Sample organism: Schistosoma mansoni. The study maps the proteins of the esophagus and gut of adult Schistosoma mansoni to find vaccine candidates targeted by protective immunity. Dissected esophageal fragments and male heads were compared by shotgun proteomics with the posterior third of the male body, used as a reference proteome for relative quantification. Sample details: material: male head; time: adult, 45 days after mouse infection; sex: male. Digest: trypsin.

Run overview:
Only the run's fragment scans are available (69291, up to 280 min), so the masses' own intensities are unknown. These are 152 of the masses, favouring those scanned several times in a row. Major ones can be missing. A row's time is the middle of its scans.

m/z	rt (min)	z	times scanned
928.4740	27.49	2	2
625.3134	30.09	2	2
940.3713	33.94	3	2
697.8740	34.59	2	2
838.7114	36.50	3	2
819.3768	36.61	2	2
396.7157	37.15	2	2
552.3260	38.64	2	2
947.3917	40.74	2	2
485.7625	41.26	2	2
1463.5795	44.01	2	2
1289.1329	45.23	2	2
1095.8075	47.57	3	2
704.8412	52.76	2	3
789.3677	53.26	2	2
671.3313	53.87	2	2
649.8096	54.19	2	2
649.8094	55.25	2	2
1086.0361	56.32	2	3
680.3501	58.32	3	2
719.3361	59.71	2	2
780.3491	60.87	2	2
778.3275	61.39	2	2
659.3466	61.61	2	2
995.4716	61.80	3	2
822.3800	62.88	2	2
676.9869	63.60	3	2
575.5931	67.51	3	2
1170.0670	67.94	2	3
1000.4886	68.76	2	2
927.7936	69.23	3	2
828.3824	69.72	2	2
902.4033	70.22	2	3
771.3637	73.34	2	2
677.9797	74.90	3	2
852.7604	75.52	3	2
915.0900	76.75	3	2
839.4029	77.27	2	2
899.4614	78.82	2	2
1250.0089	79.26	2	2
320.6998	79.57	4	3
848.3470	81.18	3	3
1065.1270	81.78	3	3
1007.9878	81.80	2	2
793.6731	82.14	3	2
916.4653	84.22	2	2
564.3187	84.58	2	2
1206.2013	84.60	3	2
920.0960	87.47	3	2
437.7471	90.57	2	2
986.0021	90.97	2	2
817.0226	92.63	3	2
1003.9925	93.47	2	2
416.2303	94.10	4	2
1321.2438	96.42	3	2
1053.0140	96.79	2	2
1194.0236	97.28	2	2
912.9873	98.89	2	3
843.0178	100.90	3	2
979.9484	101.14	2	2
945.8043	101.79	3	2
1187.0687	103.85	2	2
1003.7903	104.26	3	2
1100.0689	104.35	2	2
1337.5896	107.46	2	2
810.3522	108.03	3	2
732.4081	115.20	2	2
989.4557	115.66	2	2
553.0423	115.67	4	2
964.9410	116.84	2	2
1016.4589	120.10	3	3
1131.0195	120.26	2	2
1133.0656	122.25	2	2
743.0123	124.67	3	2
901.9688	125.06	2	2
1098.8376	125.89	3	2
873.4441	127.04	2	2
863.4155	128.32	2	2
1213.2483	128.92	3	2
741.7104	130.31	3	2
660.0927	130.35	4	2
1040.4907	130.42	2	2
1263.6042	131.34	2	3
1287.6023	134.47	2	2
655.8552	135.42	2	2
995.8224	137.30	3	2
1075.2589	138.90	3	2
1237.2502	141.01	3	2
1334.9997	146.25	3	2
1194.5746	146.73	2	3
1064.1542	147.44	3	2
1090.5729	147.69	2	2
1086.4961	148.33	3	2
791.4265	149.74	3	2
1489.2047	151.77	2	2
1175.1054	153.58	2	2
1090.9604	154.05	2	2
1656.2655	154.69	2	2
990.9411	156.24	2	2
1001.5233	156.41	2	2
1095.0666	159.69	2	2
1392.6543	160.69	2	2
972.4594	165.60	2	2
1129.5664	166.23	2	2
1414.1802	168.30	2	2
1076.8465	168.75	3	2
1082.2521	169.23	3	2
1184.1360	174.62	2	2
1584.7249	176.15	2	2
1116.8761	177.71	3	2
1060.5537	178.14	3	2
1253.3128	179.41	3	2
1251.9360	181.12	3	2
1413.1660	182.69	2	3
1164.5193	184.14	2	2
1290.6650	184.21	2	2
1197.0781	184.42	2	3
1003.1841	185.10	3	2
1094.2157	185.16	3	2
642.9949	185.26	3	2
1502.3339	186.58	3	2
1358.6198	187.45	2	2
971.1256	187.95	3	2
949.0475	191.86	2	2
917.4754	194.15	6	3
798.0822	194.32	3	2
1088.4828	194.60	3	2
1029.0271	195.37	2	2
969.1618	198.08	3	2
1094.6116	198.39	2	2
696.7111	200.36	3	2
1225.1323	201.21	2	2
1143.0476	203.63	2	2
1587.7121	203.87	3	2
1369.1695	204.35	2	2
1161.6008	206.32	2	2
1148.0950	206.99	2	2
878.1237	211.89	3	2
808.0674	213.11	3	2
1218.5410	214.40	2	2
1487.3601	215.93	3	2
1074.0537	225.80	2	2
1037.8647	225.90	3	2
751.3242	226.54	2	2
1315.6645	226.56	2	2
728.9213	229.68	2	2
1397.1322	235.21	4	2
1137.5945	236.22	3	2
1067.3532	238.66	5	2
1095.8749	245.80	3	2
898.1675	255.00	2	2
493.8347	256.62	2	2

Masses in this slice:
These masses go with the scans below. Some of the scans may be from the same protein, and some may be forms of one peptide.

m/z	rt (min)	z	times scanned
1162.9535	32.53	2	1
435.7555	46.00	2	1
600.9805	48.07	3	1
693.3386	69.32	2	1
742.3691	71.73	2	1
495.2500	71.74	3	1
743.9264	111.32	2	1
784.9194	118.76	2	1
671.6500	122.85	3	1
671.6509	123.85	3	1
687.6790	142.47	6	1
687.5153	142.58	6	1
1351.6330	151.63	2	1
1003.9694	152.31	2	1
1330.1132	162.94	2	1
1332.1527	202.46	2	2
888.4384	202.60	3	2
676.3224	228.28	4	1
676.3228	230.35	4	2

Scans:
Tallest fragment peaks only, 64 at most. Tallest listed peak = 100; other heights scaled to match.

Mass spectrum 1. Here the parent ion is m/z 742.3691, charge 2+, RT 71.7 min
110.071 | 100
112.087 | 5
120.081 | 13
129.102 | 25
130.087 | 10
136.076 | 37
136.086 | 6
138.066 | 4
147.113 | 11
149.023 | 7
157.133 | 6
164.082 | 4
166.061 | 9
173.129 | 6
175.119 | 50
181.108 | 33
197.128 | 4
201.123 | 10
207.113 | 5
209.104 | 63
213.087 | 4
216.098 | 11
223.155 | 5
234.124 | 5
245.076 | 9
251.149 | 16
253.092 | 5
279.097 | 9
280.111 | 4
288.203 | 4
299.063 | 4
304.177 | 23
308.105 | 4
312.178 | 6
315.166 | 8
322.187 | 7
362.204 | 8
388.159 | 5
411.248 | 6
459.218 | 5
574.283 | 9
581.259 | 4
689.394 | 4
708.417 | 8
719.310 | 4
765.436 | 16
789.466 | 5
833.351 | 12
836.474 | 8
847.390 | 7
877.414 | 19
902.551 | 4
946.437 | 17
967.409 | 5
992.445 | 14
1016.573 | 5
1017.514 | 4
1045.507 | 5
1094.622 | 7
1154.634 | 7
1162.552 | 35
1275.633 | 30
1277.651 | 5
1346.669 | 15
Matches:
#1 HAIGIDC(cam)SNIIDR [firm]
Assigned peaks: 175.12: y1 +R, 877.41: y7, 992.45: y8 +D, 1162.55: y10 +GI, 1275.63: y11 +I, 1346.67: y12 +A, 209.10: b2 +HA, 322.19: b3 +I, 304.18: b3-H2O, 181.11: a2, 315.17: internal-SNI, 110.07: H immonium, 112.09: R-NH3 immonium

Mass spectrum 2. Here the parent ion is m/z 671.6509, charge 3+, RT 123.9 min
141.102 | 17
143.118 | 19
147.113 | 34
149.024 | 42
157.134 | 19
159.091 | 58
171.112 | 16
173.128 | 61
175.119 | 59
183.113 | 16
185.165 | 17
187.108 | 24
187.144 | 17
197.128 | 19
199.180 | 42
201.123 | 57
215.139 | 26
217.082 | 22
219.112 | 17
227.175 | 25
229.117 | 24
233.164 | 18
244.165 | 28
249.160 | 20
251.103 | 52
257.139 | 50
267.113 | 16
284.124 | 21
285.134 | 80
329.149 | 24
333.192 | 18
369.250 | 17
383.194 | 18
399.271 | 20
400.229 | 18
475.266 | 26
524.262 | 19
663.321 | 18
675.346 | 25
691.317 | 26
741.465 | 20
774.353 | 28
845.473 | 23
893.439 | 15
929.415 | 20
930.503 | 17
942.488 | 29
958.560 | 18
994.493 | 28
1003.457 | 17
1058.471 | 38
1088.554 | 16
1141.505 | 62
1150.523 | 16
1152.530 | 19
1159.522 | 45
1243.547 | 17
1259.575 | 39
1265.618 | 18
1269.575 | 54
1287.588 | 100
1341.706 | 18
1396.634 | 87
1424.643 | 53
Matches:
#1 HFGSYVTHETQHFIYF [firm]
Assigned peaks: 329.15: y2 +YF, 285.13: b2 +HF, 691.32: b6, 929.42: b8 +TH, 1058.47: b9 +E, 1159.52: b10 +T, 1287.59: b11 +Q, 1424.64: b12 +H, 774.35: b7-H2O, 1141.51: b10-H2O, 1269.58: b11-H2O, 257.14: a2, 663.32: a6, 1259.58: a11, 1396.63: a12

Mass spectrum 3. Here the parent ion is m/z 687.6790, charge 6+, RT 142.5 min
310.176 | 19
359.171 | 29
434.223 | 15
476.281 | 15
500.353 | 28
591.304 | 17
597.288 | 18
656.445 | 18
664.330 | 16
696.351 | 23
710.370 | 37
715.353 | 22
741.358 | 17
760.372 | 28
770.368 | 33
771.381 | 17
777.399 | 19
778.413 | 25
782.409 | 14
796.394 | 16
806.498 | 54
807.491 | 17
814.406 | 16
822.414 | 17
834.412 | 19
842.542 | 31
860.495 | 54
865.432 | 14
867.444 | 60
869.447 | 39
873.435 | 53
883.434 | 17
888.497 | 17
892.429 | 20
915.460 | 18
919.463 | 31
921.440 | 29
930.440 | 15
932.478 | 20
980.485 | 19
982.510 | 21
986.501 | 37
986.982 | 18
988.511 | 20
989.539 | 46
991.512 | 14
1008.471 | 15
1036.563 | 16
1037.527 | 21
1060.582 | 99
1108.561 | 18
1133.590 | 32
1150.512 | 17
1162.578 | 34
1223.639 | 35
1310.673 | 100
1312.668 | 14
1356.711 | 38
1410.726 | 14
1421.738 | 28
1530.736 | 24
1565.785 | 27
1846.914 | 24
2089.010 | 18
Matches:
#1 YTNPFNPPIGHLHDPALQHQFSAQVSYAEYLRPSPK isolated at M+1 [speculative]
#2 YTNPFN(deam)PPIGHLHDPALQHQFSAQVSYAEYLRPSPK [speculative]
#3 YTN(deam)PFNPPIGHLHDPALQHQFSAQVSYAEYLRPSPK [speculative]
Either deamidation, or the instrument picked a heavier isotope.
Assigned peaks, taking the likeliest candidate: 860.50: y7, 989.54: y8 +E, 1060.58: y9 +A, 1223.64: y10 +Y, 1310.67: y11 +S, 1530.74: b27^2, 1846.91: b32^2, 359.17: internal-NPF

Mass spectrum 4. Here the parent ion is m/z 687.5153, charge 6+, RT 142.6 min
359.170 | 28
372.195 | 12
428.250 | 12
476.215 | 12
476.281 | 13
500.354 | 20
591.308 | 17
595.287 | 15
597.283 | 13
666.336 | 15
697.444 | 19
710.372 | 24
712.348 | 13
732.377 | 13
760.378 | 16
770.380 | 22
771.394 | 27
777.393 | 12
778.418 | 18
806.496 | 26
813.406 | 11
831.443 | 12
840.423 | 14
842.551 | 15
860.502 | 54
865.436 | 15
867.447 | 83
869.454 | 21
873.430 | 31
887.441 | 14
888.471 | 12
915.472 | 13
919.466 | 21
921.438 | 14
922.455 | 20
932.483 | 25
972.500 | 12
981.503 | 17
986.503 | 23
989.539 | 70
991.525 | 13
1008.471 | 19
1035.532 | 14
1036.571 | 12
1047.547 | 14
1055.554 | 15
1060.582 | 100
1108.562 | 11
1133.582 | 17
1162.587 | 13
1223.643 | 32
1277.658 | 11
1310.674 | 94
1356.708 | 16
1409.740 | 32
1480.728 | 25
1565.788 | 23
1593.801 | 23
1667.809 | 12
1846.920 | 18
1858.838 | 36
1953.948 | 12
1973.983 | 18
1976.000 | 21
Matches:
#1 YTNPFNPPIGHLHDPALQHQFSAQVSYAEYLRPSPK [good]
Assigned peaks: 428.25: y4, 697.44: y6 +LR, 860.50: y7 +Y, 989.54: y8 +E, 1060.58: y9 +A, 1223.64: y10 +Y, 1310.67: y11 +S, 1409.74: y12 +V, 476.22: b4, 1846.92: b32^2, 972.50: y8-NH3, 1953.95: y17-NH3, 359.17: internal-NPF

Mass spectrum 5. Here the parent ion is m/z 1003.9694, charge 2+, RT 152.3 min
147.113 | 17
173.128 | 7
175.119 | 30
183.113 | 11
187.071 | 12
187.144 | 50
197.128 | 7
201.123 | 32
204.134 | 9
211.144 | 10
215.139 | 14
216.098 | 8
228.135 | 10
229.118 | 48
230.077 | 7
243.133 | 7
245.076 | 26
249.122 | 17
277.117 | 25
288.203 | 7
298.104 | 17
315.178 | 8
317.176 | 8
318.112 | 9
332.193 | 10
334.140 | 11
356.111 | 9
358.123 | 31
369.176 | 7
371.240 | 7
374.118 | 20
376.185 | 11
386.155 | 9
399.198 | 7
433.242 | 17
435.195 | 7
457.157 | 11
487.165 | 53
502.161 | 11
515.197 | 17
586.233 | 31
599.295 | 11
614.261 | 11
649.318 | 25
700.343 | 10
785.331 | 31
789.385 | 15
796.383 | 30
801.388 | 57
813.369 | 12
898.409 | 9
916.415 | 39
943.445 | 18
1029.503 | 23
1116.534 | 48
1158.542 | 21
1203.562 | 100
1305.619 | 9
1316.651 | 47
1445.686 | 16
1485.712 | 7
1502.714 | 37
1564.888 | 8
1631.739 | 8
Matches:
#1 VEFEGELSSIDTTFNYR [firm]
Assigned peaks: 175.12: y1 +R, 599.30: y4 +FNY, 700.34: y5 +T, 801.39: y6 +T, 916.42: y7 +D, 1029.50: y8 +I, 1116.53: y9 +S, 1203.56: y10 +S, 1316.65: y11 +L, 1445.69: y12 +E, 1502.71: y13 +G, 1631.74: y14 +E, 229.12: b2 +VE, 376.19: b3 +F, 435.20: y3-NH3, 898.41: y7-H2O, 201.12: a2, 187.07: internal-EG, 215.14: internal-EL-CO, 243.13: internal-EL, 249.12: internal-TF, 277.12: internal-EF, 334.14: internal-FEG

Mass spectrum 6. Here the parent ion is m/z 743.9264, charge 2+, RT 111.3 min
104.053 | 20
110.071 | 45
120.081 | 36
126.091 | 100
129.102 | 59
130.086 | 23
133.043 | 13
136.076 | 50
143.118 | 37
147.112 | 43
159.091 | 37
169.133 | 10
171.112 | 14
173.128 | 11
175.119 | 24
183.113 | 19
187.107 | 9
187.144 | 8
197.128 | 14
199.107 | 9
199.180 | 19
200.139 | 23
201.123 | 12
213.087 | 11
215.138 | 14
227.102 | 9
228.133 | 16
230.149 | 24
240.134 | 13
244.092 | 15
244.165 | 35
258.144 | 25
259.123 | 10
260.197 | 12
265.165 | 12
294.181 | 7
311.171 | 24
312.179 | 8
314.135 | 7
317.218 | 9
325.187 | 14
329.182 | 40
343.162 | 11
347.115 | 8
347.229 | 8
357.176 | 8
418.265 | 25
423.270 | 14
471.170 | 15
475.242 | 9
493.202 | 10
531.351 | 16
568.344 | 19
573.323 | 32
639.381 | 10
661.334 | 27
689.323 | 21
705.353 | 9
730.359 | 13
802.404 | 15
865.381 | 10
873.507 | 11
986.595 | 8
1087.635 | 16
Matches: no peptide assigned

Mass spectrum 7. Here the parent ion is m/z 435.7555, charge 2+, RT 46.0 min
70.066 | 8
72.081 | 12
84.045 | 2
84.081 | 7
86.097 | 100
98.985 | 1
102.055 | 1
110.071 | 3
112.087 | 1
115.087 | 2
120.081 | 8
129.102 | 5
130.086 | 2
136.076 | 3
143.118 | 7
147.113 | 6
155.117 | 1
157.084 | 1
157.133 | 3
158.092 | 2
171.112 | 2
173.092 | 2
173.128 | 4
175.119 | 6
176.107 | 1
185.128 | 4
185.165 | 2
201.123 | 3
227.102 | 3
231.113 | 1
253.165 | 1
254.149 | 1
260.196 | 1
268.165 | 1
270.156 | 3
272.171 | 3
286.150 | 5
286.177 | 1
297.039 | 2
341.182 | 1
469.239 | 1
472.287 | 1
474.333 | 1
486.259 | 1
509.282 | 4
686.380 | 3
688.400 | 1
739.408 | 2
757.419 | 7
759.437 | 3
Matches:
#1 LSSPTLPR [tentative]
#2 ISSPTLPR [tentative]
I/L variants: identical fragment masses.
Assigned peaks, taking the likeliest candidate: 175.12: y1 +R, 272.17: y2 +P, 757.42: y7, 201.12: b2 +LS, 486.26: b5 +SPT, 158.09: y1-NH3, 739.41: y7-H2O, 173.13: a2, 70.07: P immonium, 86.10: L/I immonium, 112.09: R-NH3 immonium

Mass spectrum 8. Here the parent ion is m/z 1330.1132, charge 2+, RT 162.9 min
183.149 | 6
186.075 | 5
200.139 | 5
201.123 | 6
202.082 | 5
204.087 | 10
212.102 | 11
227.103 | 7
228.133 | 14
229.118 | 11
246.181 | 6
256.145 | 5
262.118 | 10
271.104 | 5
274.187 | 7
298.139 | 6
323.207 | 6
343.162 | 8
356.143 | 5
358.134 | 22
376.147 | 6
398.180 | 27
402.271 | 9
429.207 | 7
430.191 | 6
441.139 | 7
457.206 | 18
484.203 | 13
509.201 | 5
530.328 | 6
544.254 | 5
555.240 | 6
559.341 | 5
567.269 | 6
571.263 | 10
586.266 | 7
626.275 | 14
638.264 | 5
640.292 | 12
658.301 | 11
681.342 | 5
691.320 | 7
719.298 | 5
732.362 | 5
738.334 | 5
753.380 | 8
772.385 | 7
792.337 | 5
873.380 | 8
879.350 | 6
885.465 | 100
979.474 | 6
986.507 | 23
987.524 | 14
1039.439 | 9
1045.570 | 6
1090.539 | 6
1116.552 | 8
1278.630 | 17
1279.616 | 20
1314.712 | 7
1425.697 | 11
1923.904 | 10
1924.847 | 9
Matches:
#1 SSNSVFNPWNTFYETPEEQAAIK [good]
Assigned peaks: 402.27: y4, 530.33: y5 +Q, 885.47: y8 +PEE, 986.51: y9 +T, 1278.63: y11 +YE, 1425.70: y12 +F, 1923.90: y16, 376.15: b4, 271.10: b3-H2O, 358.13: b4-H2O, 457.21: b5-H2O, 719.30: b7-NH3, 356.14: internal-PEE, 398.18: internal-NPW, 484.20: internal-PEEQ, 555.24: internal-PEEQA, 626.28: internal-PEEQAA

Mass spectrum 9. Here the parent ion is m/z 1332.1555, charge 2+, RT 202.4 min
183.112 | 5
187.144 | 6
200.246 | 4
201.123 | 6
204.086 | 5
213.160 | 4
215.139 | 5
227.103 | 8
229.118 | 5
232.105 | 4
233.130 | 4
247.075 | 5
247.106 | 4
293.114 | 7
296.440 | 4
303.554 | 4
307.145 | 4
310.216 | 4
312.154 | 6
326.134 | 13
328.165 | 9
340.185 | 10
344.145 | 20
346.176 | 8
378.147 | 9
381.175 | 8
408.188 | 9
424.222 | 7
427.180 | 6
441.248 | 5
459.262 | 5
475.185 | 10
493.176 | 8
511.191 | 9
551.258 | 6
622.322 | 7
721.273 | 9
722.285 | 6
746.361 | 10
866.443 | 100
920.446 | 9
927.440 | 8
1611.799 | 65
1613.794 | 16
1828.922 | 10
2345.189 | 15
Matches:
#1 EVDMYTITVPELTFSAPFTLTC(cam)K [good]
Assigned peaks: 307.15: y2 +C(cam)K, 408.19: y3 +T, 622.32: y5 +TL, 866.44: y7 +PF, 1611.80: y14, 229.12: b2 +EV, 344.15: b3 +D, 475.19: b4 +M, 920.45: y8-NH3, 326.13: b3-H2O, 201.12: a2, 187.14: internal-TI-CO, 215.14: internal-TI, 227.10: internal-PE, 247.08: internal-DM, 328.17: internal-PFT-H2O, 340.19: internal-PEL, 346.18: internal-PFT, 459.26: internal-PFTL

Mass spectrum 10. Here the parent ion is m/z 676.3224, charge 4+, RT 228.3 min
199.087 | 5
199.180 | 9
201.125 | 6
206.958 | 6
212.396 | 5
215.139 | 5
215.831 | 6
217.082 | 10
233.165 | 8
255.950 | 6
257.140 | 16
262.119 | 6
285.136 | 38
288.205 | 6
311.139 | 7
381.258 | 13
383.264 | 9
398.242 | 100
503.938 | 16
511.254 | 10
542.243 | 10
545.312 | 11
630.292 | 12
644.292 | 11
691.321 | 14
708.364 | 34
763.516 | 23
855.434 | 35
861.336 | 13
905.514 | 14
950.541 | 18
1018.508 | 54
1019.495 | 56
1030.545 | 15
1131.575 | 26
Matches:
#1 HFGSYVTHETQHFIYFYLQER [good]
Assigned peaks: 545.31: y4, 708.36: y5 +Y, 855.43: y6 +F, 1018.51: y7 +Y, 1131.58: y8 +I, 285.14: b2 +HF, 691.32: b6, 644.29: b11^2, 257.14: a2

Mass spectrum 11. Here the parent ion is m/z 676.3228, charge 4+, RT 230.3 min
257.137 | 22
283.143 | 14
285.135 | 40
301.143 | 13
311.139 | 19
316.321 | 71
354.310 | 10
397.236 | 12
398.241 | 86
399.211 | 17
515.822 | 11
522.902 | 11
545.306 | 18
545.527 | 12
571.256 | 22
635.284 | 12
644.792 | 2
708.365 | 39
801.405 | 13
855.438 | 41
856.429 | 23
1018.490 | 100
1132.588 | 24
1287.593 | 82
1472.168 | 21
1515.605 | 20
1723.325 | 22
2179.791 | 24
The same precursor as scan 10, but 2 min later. Recurring here: scan 10's b2, y4, y5, y6 and y7.
Matches:
#1 HFGSYVTHETQHFIYFYLQER [good]
Assigned peaks: 545.31: y4, 708.37: y5 +Y, 855.44: y6 +F, 1018.49: y7 +Y, 285.14: b2 +HF, 1287.59: b11, 571.26: b10-H2O^2, 635.28: b11-H2O^2, 257.14: a2, 283.14: internal-YF-CO, 311.14: internal-YF

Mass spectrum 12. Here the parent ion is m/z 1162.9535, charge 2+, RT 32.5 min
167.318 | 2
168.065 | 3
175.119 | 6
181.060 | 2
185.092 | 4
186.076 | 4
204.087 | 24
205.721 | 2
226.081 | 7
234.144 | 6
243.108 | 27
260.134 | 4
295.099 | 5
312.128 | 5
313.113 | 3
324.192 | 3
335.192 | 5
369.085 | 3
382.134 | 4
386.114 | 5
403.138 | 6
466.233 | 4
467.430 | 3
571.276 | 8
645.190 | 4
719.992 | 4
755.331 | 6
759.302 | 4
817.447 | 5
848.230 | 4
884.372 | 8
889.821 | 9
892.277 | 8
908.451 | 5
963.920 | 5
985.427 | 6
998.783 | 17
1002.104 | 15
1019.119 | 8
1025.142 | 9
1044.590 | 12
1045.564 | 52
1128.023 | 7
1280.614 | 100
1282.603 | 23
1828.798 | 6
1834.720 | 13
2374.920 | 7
Matches:
#1 NQC(cam)SPSTSC(cam)ESTTESSDMTSK isolated at M+1 [good]
Assigned peaks: 234.14: y2 +SK, 335.19: y3 +T, 466.23: y4 +M, 755.33: y7 +SSD, 884.37: y8 +E, 985.43: y9 +T, 1834.72: y17, 243.11: b2 +NQ, 403.14: b3 +C(cam), 226.08: b2-NH3, 386.11: b3-NH3

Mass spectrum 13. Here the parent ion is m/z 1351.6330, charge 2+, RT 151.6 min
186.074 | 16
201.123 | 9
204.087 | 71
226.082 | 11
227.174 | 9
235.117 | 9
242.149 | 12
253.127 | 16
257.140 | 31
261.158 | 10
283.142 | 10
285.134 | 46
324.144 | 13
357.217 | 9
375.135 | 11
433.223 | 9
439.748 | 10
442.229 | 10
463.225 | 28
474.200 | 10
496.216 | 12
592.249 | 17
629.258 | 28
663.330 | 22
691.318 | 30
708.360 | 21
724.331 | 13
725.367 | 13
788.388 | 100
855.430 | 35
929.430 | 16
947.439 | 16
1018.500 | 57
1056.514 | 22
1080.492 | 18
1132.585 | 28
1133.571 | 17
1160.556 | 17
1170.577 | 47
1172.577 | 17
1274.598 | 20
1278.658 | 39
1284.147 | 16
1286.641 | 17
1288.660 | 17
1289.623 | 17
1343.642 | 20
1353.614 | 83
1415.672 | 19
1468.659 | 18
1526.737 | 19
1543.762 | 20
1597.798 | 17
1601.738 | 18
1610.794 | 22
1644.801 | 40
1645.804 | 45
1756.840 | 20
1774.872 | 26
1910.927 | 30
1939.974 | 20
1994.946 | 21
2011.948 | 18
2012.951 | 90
Same neutral mass as scan 10, at another charge, but 77 min earlier. The peaks in common include that scan's b2, b6, y5, y6 and y7.
Matches:
#1 HFGSYVTHETQHFIYFYLQER [good]
Assigned peaks: 708.36: y5, 855.43: y6 +F, 1018.50: y7 +Y, 1278.66: y9 +FI, 1543.76: y11 +QH, 1644.80: y12 +T, 1910.93: y14 +HE, 2011.95: y15 +T, 285.13: b2 +HF, 592.25: b5 +GSY, 691.32: b6 +V, 929.43: b8 +TH, 1994.95: b16, 1526.74: y11-NH3, 1756.84: y13-NH3, 947.44: y14-NH3^2, 1172.58: y18-NH3^2, 1274.60: y20-NH3^2, 324.14: b3-H2O, 257.14: a2, 474.20: internal-YFY, 496.22: internal-HETQ, 1645.80: y12+i

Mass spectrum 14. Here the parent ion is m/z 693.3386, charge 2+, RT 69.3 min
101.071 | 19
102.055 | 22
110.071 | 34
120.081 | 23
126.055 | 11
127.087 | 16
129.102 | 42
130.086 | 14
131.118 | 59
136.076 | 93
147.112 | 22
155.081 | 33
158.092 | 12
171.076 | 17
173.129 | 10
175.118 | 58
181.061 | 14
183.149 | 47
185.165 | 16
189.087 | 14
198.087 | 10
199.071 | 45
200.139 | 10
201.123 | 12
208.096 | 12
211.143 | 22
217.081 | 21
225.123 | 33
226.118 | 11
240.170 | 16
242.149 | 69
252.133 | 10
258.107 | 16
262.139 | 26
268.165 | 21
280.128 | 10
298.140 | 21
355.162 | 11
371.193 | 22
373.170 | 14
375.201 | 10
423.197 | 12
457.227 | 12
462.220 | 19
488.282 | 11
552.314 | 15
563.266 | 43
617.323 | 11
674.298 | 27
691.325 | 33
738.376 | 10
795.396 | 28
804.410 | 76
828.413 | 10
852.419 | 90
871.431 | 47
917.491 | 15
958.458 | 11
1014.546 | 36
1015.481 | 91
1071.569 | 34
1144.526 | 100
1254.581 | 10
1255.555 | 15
Matches:
#1 LQEYGGGELTYR [firm]
Assigned peaks: 175.12: y1 +R, 552.31: y4 +LTY, 738.38: y6 +GE, 795.40: y7 +G, 852.42: y8 +G, 1015.48: y9 +Y, 1144.53: y10 +E, 242.15: b2 +LQ, 371.19: b3 +E, 158.09: y1-NH3, 1254.58: y11-H2O, 1255.56: y11-NH3, 225.12: b2-NH3, 101.07: Q immonium, 102.06: E immonium, 136.08: Y immonium
Probable co-eluting peptide: ESVGPIIQTAEDK (2+, m/z 693.86): 147.11: y1, 217.08: b2, 262.14: y2, 373.17: b4, 462.22: y4, 563.27: y5, 691.33: y6, 804.41: y7, 917.49: y8, 1014.55: y9, 1071.57: y10

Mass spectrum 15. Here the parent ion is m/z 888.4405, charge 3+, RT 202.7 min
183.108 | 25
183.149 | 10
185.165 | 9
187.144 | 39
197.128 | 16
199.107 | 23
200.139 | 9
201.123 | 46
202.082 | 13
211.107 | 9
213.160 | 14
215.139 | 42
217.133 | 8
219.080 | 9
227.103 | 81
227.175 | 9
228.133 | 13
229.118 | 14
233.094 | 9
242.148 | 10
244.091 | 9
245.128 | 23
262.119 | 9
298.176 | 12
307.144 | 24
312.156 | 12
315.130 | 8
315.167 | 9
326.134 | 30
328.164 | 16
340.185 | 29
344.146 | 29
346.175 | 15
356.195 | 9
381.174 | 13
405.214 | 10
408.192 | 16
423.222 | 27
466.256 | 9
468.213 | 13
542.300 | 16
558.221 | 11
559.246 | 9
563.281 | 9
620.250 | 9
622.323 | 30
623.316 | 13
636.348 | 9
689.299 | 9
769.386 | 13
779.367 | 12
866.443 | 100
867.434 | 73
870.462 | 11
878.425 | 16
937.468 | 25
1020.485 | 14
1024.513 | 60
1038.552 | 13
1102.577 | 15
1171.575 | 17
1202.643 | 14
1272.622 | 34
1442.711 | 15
Same neutral mass as scan 9, in a different charge state and at about the same time. The peaks in common include that scan's b2, b3, y2, y3, y5 and y7.
Matches:
#1 EVDMYTITVPELTFSAPFTLTC(cam)K [firm]
Assigned peaks: 307.14: y2 +C(cam)K, 408.19: y3 +T, 622.32: y5 +TL, 769.39: y6 +F, 866.44: y7 +P, 937.47: y8 +A, 1024.51: y9 +S, 1171.58: y10 +F, 1272.62: y11 +T, 229.12: b2 +EV, 344.15: b3 +D, 211.11: b2-H2O, 326.13: b3-H2O, 201.12: a2, 298.18: internal-TVP, 328.16: internal-PFT-H2O, 340.19: internal-PEL, 346.18: internal-PFT

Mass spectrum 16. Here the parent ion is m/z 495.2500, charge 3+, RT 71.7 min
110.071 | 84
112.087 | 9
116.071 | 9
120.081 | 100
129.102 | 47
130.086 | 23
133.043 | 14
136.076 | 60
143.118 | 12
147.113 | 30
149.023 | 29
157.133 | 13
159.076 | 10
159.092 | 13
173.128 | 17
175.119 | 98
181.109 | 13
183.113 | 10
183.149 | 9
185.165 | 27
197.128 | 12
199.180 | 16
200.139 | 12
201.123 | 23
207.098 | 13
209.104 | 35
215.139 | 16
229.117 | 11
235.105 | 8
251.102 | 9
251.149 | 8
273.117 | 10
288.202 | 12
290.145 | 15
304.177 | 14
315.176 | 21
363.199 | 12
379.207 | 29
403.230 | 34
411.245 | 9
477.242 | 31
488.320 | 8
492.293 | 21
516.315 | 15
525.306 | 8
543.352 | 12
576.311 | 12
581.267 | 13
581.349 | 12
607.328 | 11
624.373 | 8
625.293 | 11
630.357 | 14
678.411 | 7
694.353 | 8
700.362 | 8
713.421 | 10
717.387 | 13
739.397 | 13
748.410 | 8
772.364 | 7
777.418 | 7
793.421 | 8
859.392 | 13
Matches:
#1 HAIGIDC(cam)SNIIDR [firm]
Assigned peaks: 175.12: y1 +R, 290.15: y2 +D, 403.23: y3 +I, 516.32: y4 +I, 630.36: y5 +N, 717.39: y6 +S, 209.10: b2 +HA, 379.21: b4 +IG, 492.29: b5 +I, 273.12: y2-NH3, 700.36: y6-NH3, 304.18: b3-H2O, 181.11: a2, 110.07: H immonium, 112.09: R-NH3 immonium, 133.04: C(cam) immonium

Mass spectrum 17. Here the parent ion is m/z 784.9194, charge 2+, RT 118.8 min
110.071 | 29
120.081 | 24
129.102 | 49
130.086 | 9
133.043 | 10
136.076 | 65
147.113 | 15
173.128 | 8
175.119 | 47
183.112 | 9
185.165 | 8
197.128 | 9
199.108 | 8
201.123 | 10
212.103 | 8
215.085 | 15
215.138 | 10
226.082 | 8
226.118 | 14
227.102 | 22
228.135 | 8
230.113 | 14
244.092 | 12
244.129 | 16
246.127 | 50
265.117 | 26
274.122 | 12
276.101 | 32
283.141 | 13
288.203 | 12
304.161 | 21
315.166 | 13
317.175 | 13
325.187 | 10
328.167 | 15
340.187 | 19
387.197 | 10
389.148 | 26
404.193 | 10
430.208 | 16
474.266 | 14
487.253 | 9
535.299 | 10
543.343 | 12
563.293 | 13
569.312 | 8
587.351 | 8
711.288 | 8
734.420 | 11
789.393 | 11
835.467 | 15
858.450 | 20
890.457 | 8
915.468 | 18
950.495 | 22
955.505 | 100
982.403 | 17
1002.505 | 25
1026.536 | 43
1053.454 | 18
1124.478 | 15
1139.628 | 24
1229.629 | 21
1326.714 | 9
Matches:
#1 DKWLAPGGIIMPDR [firm]
Assigned peaks: 175.12: y1 +R, 387.20: y3 +PD, 858.45: y8, 955.51: y9 +P, 1026.54: y10 +A, 1139.63: y11 +L, 244.13: b2 +DK, 430.21: b3 +W, 226.12: b2-H2O, 227.10: b2-NH3, 212.10: internal-PGG, 228.14: internal-GGI, 283.14: internal-APGG, 325.19: internal-PGGI, 569.31: internal-PGGIIM

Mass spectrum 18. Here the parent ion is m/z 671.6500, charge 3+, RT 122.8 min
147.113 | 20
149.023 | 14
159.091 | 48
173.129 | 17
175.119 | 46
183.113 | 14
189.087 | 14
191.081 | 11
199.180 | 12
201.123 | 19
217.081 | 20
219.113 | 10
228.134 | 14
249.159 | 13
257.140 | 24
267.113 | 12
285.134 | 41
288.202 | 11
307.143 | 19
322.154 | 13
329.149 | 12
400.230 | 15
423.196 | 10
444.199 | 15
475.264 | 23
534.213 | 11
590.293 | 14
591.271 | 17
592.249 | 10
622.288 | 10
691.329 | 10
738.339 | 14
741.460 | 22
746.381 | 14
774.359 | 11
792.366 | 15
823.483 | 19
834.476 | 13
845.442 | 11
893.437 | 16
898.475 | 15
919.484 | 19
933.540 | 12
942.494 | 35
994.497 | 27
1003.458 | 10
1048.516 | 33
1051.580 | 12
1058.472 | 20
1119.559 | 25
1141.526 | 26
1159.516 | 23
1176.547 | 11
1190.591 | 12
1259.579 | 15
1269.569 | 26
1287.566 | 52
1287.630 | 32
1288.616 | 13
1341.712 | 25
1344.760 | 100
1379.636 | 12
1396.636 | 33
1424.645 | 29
Same precursor as scan 2. Recurring here: that scan's b2, b6, b9, b10, b11, b12 and y2.
Matches:
#1 HFGSYVTHETQHFIYF [firm]
Assigned peaks: 329.15: y2 +YF, 285.13: b2 +HF, 592.25: b5 +GSY, 691.33: b6 +V, 792.37: b7 +T, 1058.47: b9 +HE, 1159.52: b10 +T, 1287.57: b11 +Q, 1424.65: b12 +H, 774.36: b7-H2O, 1141.53: b10-H2O, 1269.57: b11-H2O, 257.14: a2, 1259.58: a11, 1396.64: a12

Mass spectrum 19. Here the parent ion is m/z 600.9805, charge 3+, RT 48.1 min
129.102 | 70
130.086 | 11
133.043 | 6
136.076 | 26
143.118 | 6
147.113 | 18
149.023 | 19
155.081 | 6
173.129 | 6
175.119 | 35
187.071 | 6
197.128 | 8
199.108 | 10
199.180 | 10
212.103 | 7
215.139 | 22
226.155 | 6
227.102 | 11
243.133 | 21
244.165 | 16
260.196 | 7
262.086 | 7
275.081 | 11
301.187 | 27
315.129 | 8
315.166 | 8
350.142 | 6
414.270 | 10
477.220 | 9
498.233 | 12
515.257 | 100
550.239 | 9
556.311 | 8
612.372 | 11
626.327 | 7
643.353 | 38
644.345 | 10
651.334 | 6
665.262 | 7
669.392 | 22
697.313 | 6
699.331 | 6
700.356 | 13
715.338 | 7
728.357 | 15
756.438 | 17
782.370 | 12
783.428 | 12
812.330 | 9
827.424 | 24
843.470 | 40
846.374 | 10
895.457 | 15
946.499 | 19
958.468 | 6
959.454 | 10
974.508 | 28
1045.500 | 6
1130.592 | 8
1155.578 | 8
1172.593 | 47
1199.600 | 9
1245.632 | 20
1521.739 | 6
Matches:
#1 KGEQIN(deam)GVMSIKPNER [firm]
Assigned peaks: 175.12: y1 +R, 515.26: y4 +PNE, 643.35: y5 +K, 756.44: y6 +I, 843.47: y7 +S, 974.51: y8 +M, 1130.59: y10 +GV, 1245.63: y11 +N(deam), 315.17: b3 +KGE, 556.31: b5 +QI, 728.36: b7 +N(deam)G, 827.42: b8 +V, 958.47: b9 +M, 1045.50: b10 +S, 498.23: y4-NH3, 626.33: y5-NH3, 315.13: internal-GEQ

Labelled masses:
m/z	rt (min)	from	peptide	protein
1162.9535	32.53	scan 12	NQC(cam)SPSTSC(cam)ESTTESSDMTSK isolated at M+1	PRMT1
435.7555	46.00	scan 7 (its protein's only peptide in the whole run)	LSSPTLPR (I or L uncertain)	Recombining binding protein suppressor of hairless (A0A5K4FC52) (rests on one peptide)
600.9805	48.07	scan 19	KGEQIN(deam)GVMSIKPNER	PRMT1
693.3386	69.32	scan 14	LQEYGGGELTYR	NADH dehydrogenase [ubiquinone] 1 beta subcomplex subunit 4 (G4VPS8)
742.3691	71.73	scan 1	HAIGIDC(cam)SNIIDR	PRMT1
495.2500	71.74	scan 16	HAIGIDC(cam)SNIIDR	PRMT1
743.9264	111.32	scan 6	unlabelled	-
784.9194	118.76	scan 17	DKWLAPGGIIMPDR	PRMT1
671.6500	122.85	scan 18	HFGSYVTHETQHFIYF	Probable dynein light chain (Q94748)
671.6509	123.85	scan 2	HFGSYVTHETQHFIYF	Probable dynein light chain (Q94748)
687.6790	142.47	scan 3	YTNPFNPPIGHLHDPALQHQFSAQVSYAEYLRPSPK isolated at M+1 (only a guess)	NADH dehydrogenase [ubiquinone] 1 beta subcomplex subunit 4 (G4VPS8), if the peptide is right
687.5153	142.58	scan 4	YTNPFNPPIGHLHDPALQHQFSAQVSYAEYLRPSPK	NADH dehydrogenase [ubiquinone] 1 beta subcomplex subunit 4 (G4VPS8)
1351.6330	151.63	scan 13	HFGSYVTHETQHFIYFYLQER	Probable dynein light chain (Q94748)
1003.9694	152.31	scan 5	VEFEGELSSIDTTFNYR	PRMT1
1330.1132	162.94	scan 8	SSNSVFNPWNTFYETPEEQAAIK	NADH dehydrogenase [ubiquinone] 1 beta subcomplex subunit 4 (G4VPS8)
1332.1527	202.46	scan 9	EVDMYTITVPELTFSAPFTLTC(cam)K	PRMT1
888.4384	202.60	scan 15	EVDMYTITVPELTFSAPFTLTC(cam)K	PRMT1
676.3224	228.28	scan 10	HFGSYVTHETQHFIYFYLQER	Probable dynein light chain (Q94748)
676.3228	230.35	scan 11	HFGSYVTHETQHFIYFYLQER	Probable dynein light chain (Q94748)

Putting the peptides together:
- Scans 1, 5, 9, 12, 15, 16, 17 and 19: 6 peptides of type I protein arginine methyltransferase (PRMT1, Q4PLC2). These scans cover residues 11-31, 94-106, 165-178, 237-259, 315-330 and 341-357 of its 359 residues.
- Scans 2, 10, 11, 13 and 18: 2 peptides of Probable dynein light chain (Q94748). These scans cover residues 61-81 of its 89 residues.
- Scans 4, 8 and 14: 3 peptides of NADH dehydrogenase [ubiquinone] 1 beta subcomplex subunit 4 (G4VPS8). These scans cover residues 4-26, 43-78 and 105-116 of its 125 residues. Scan 3 may belong here too.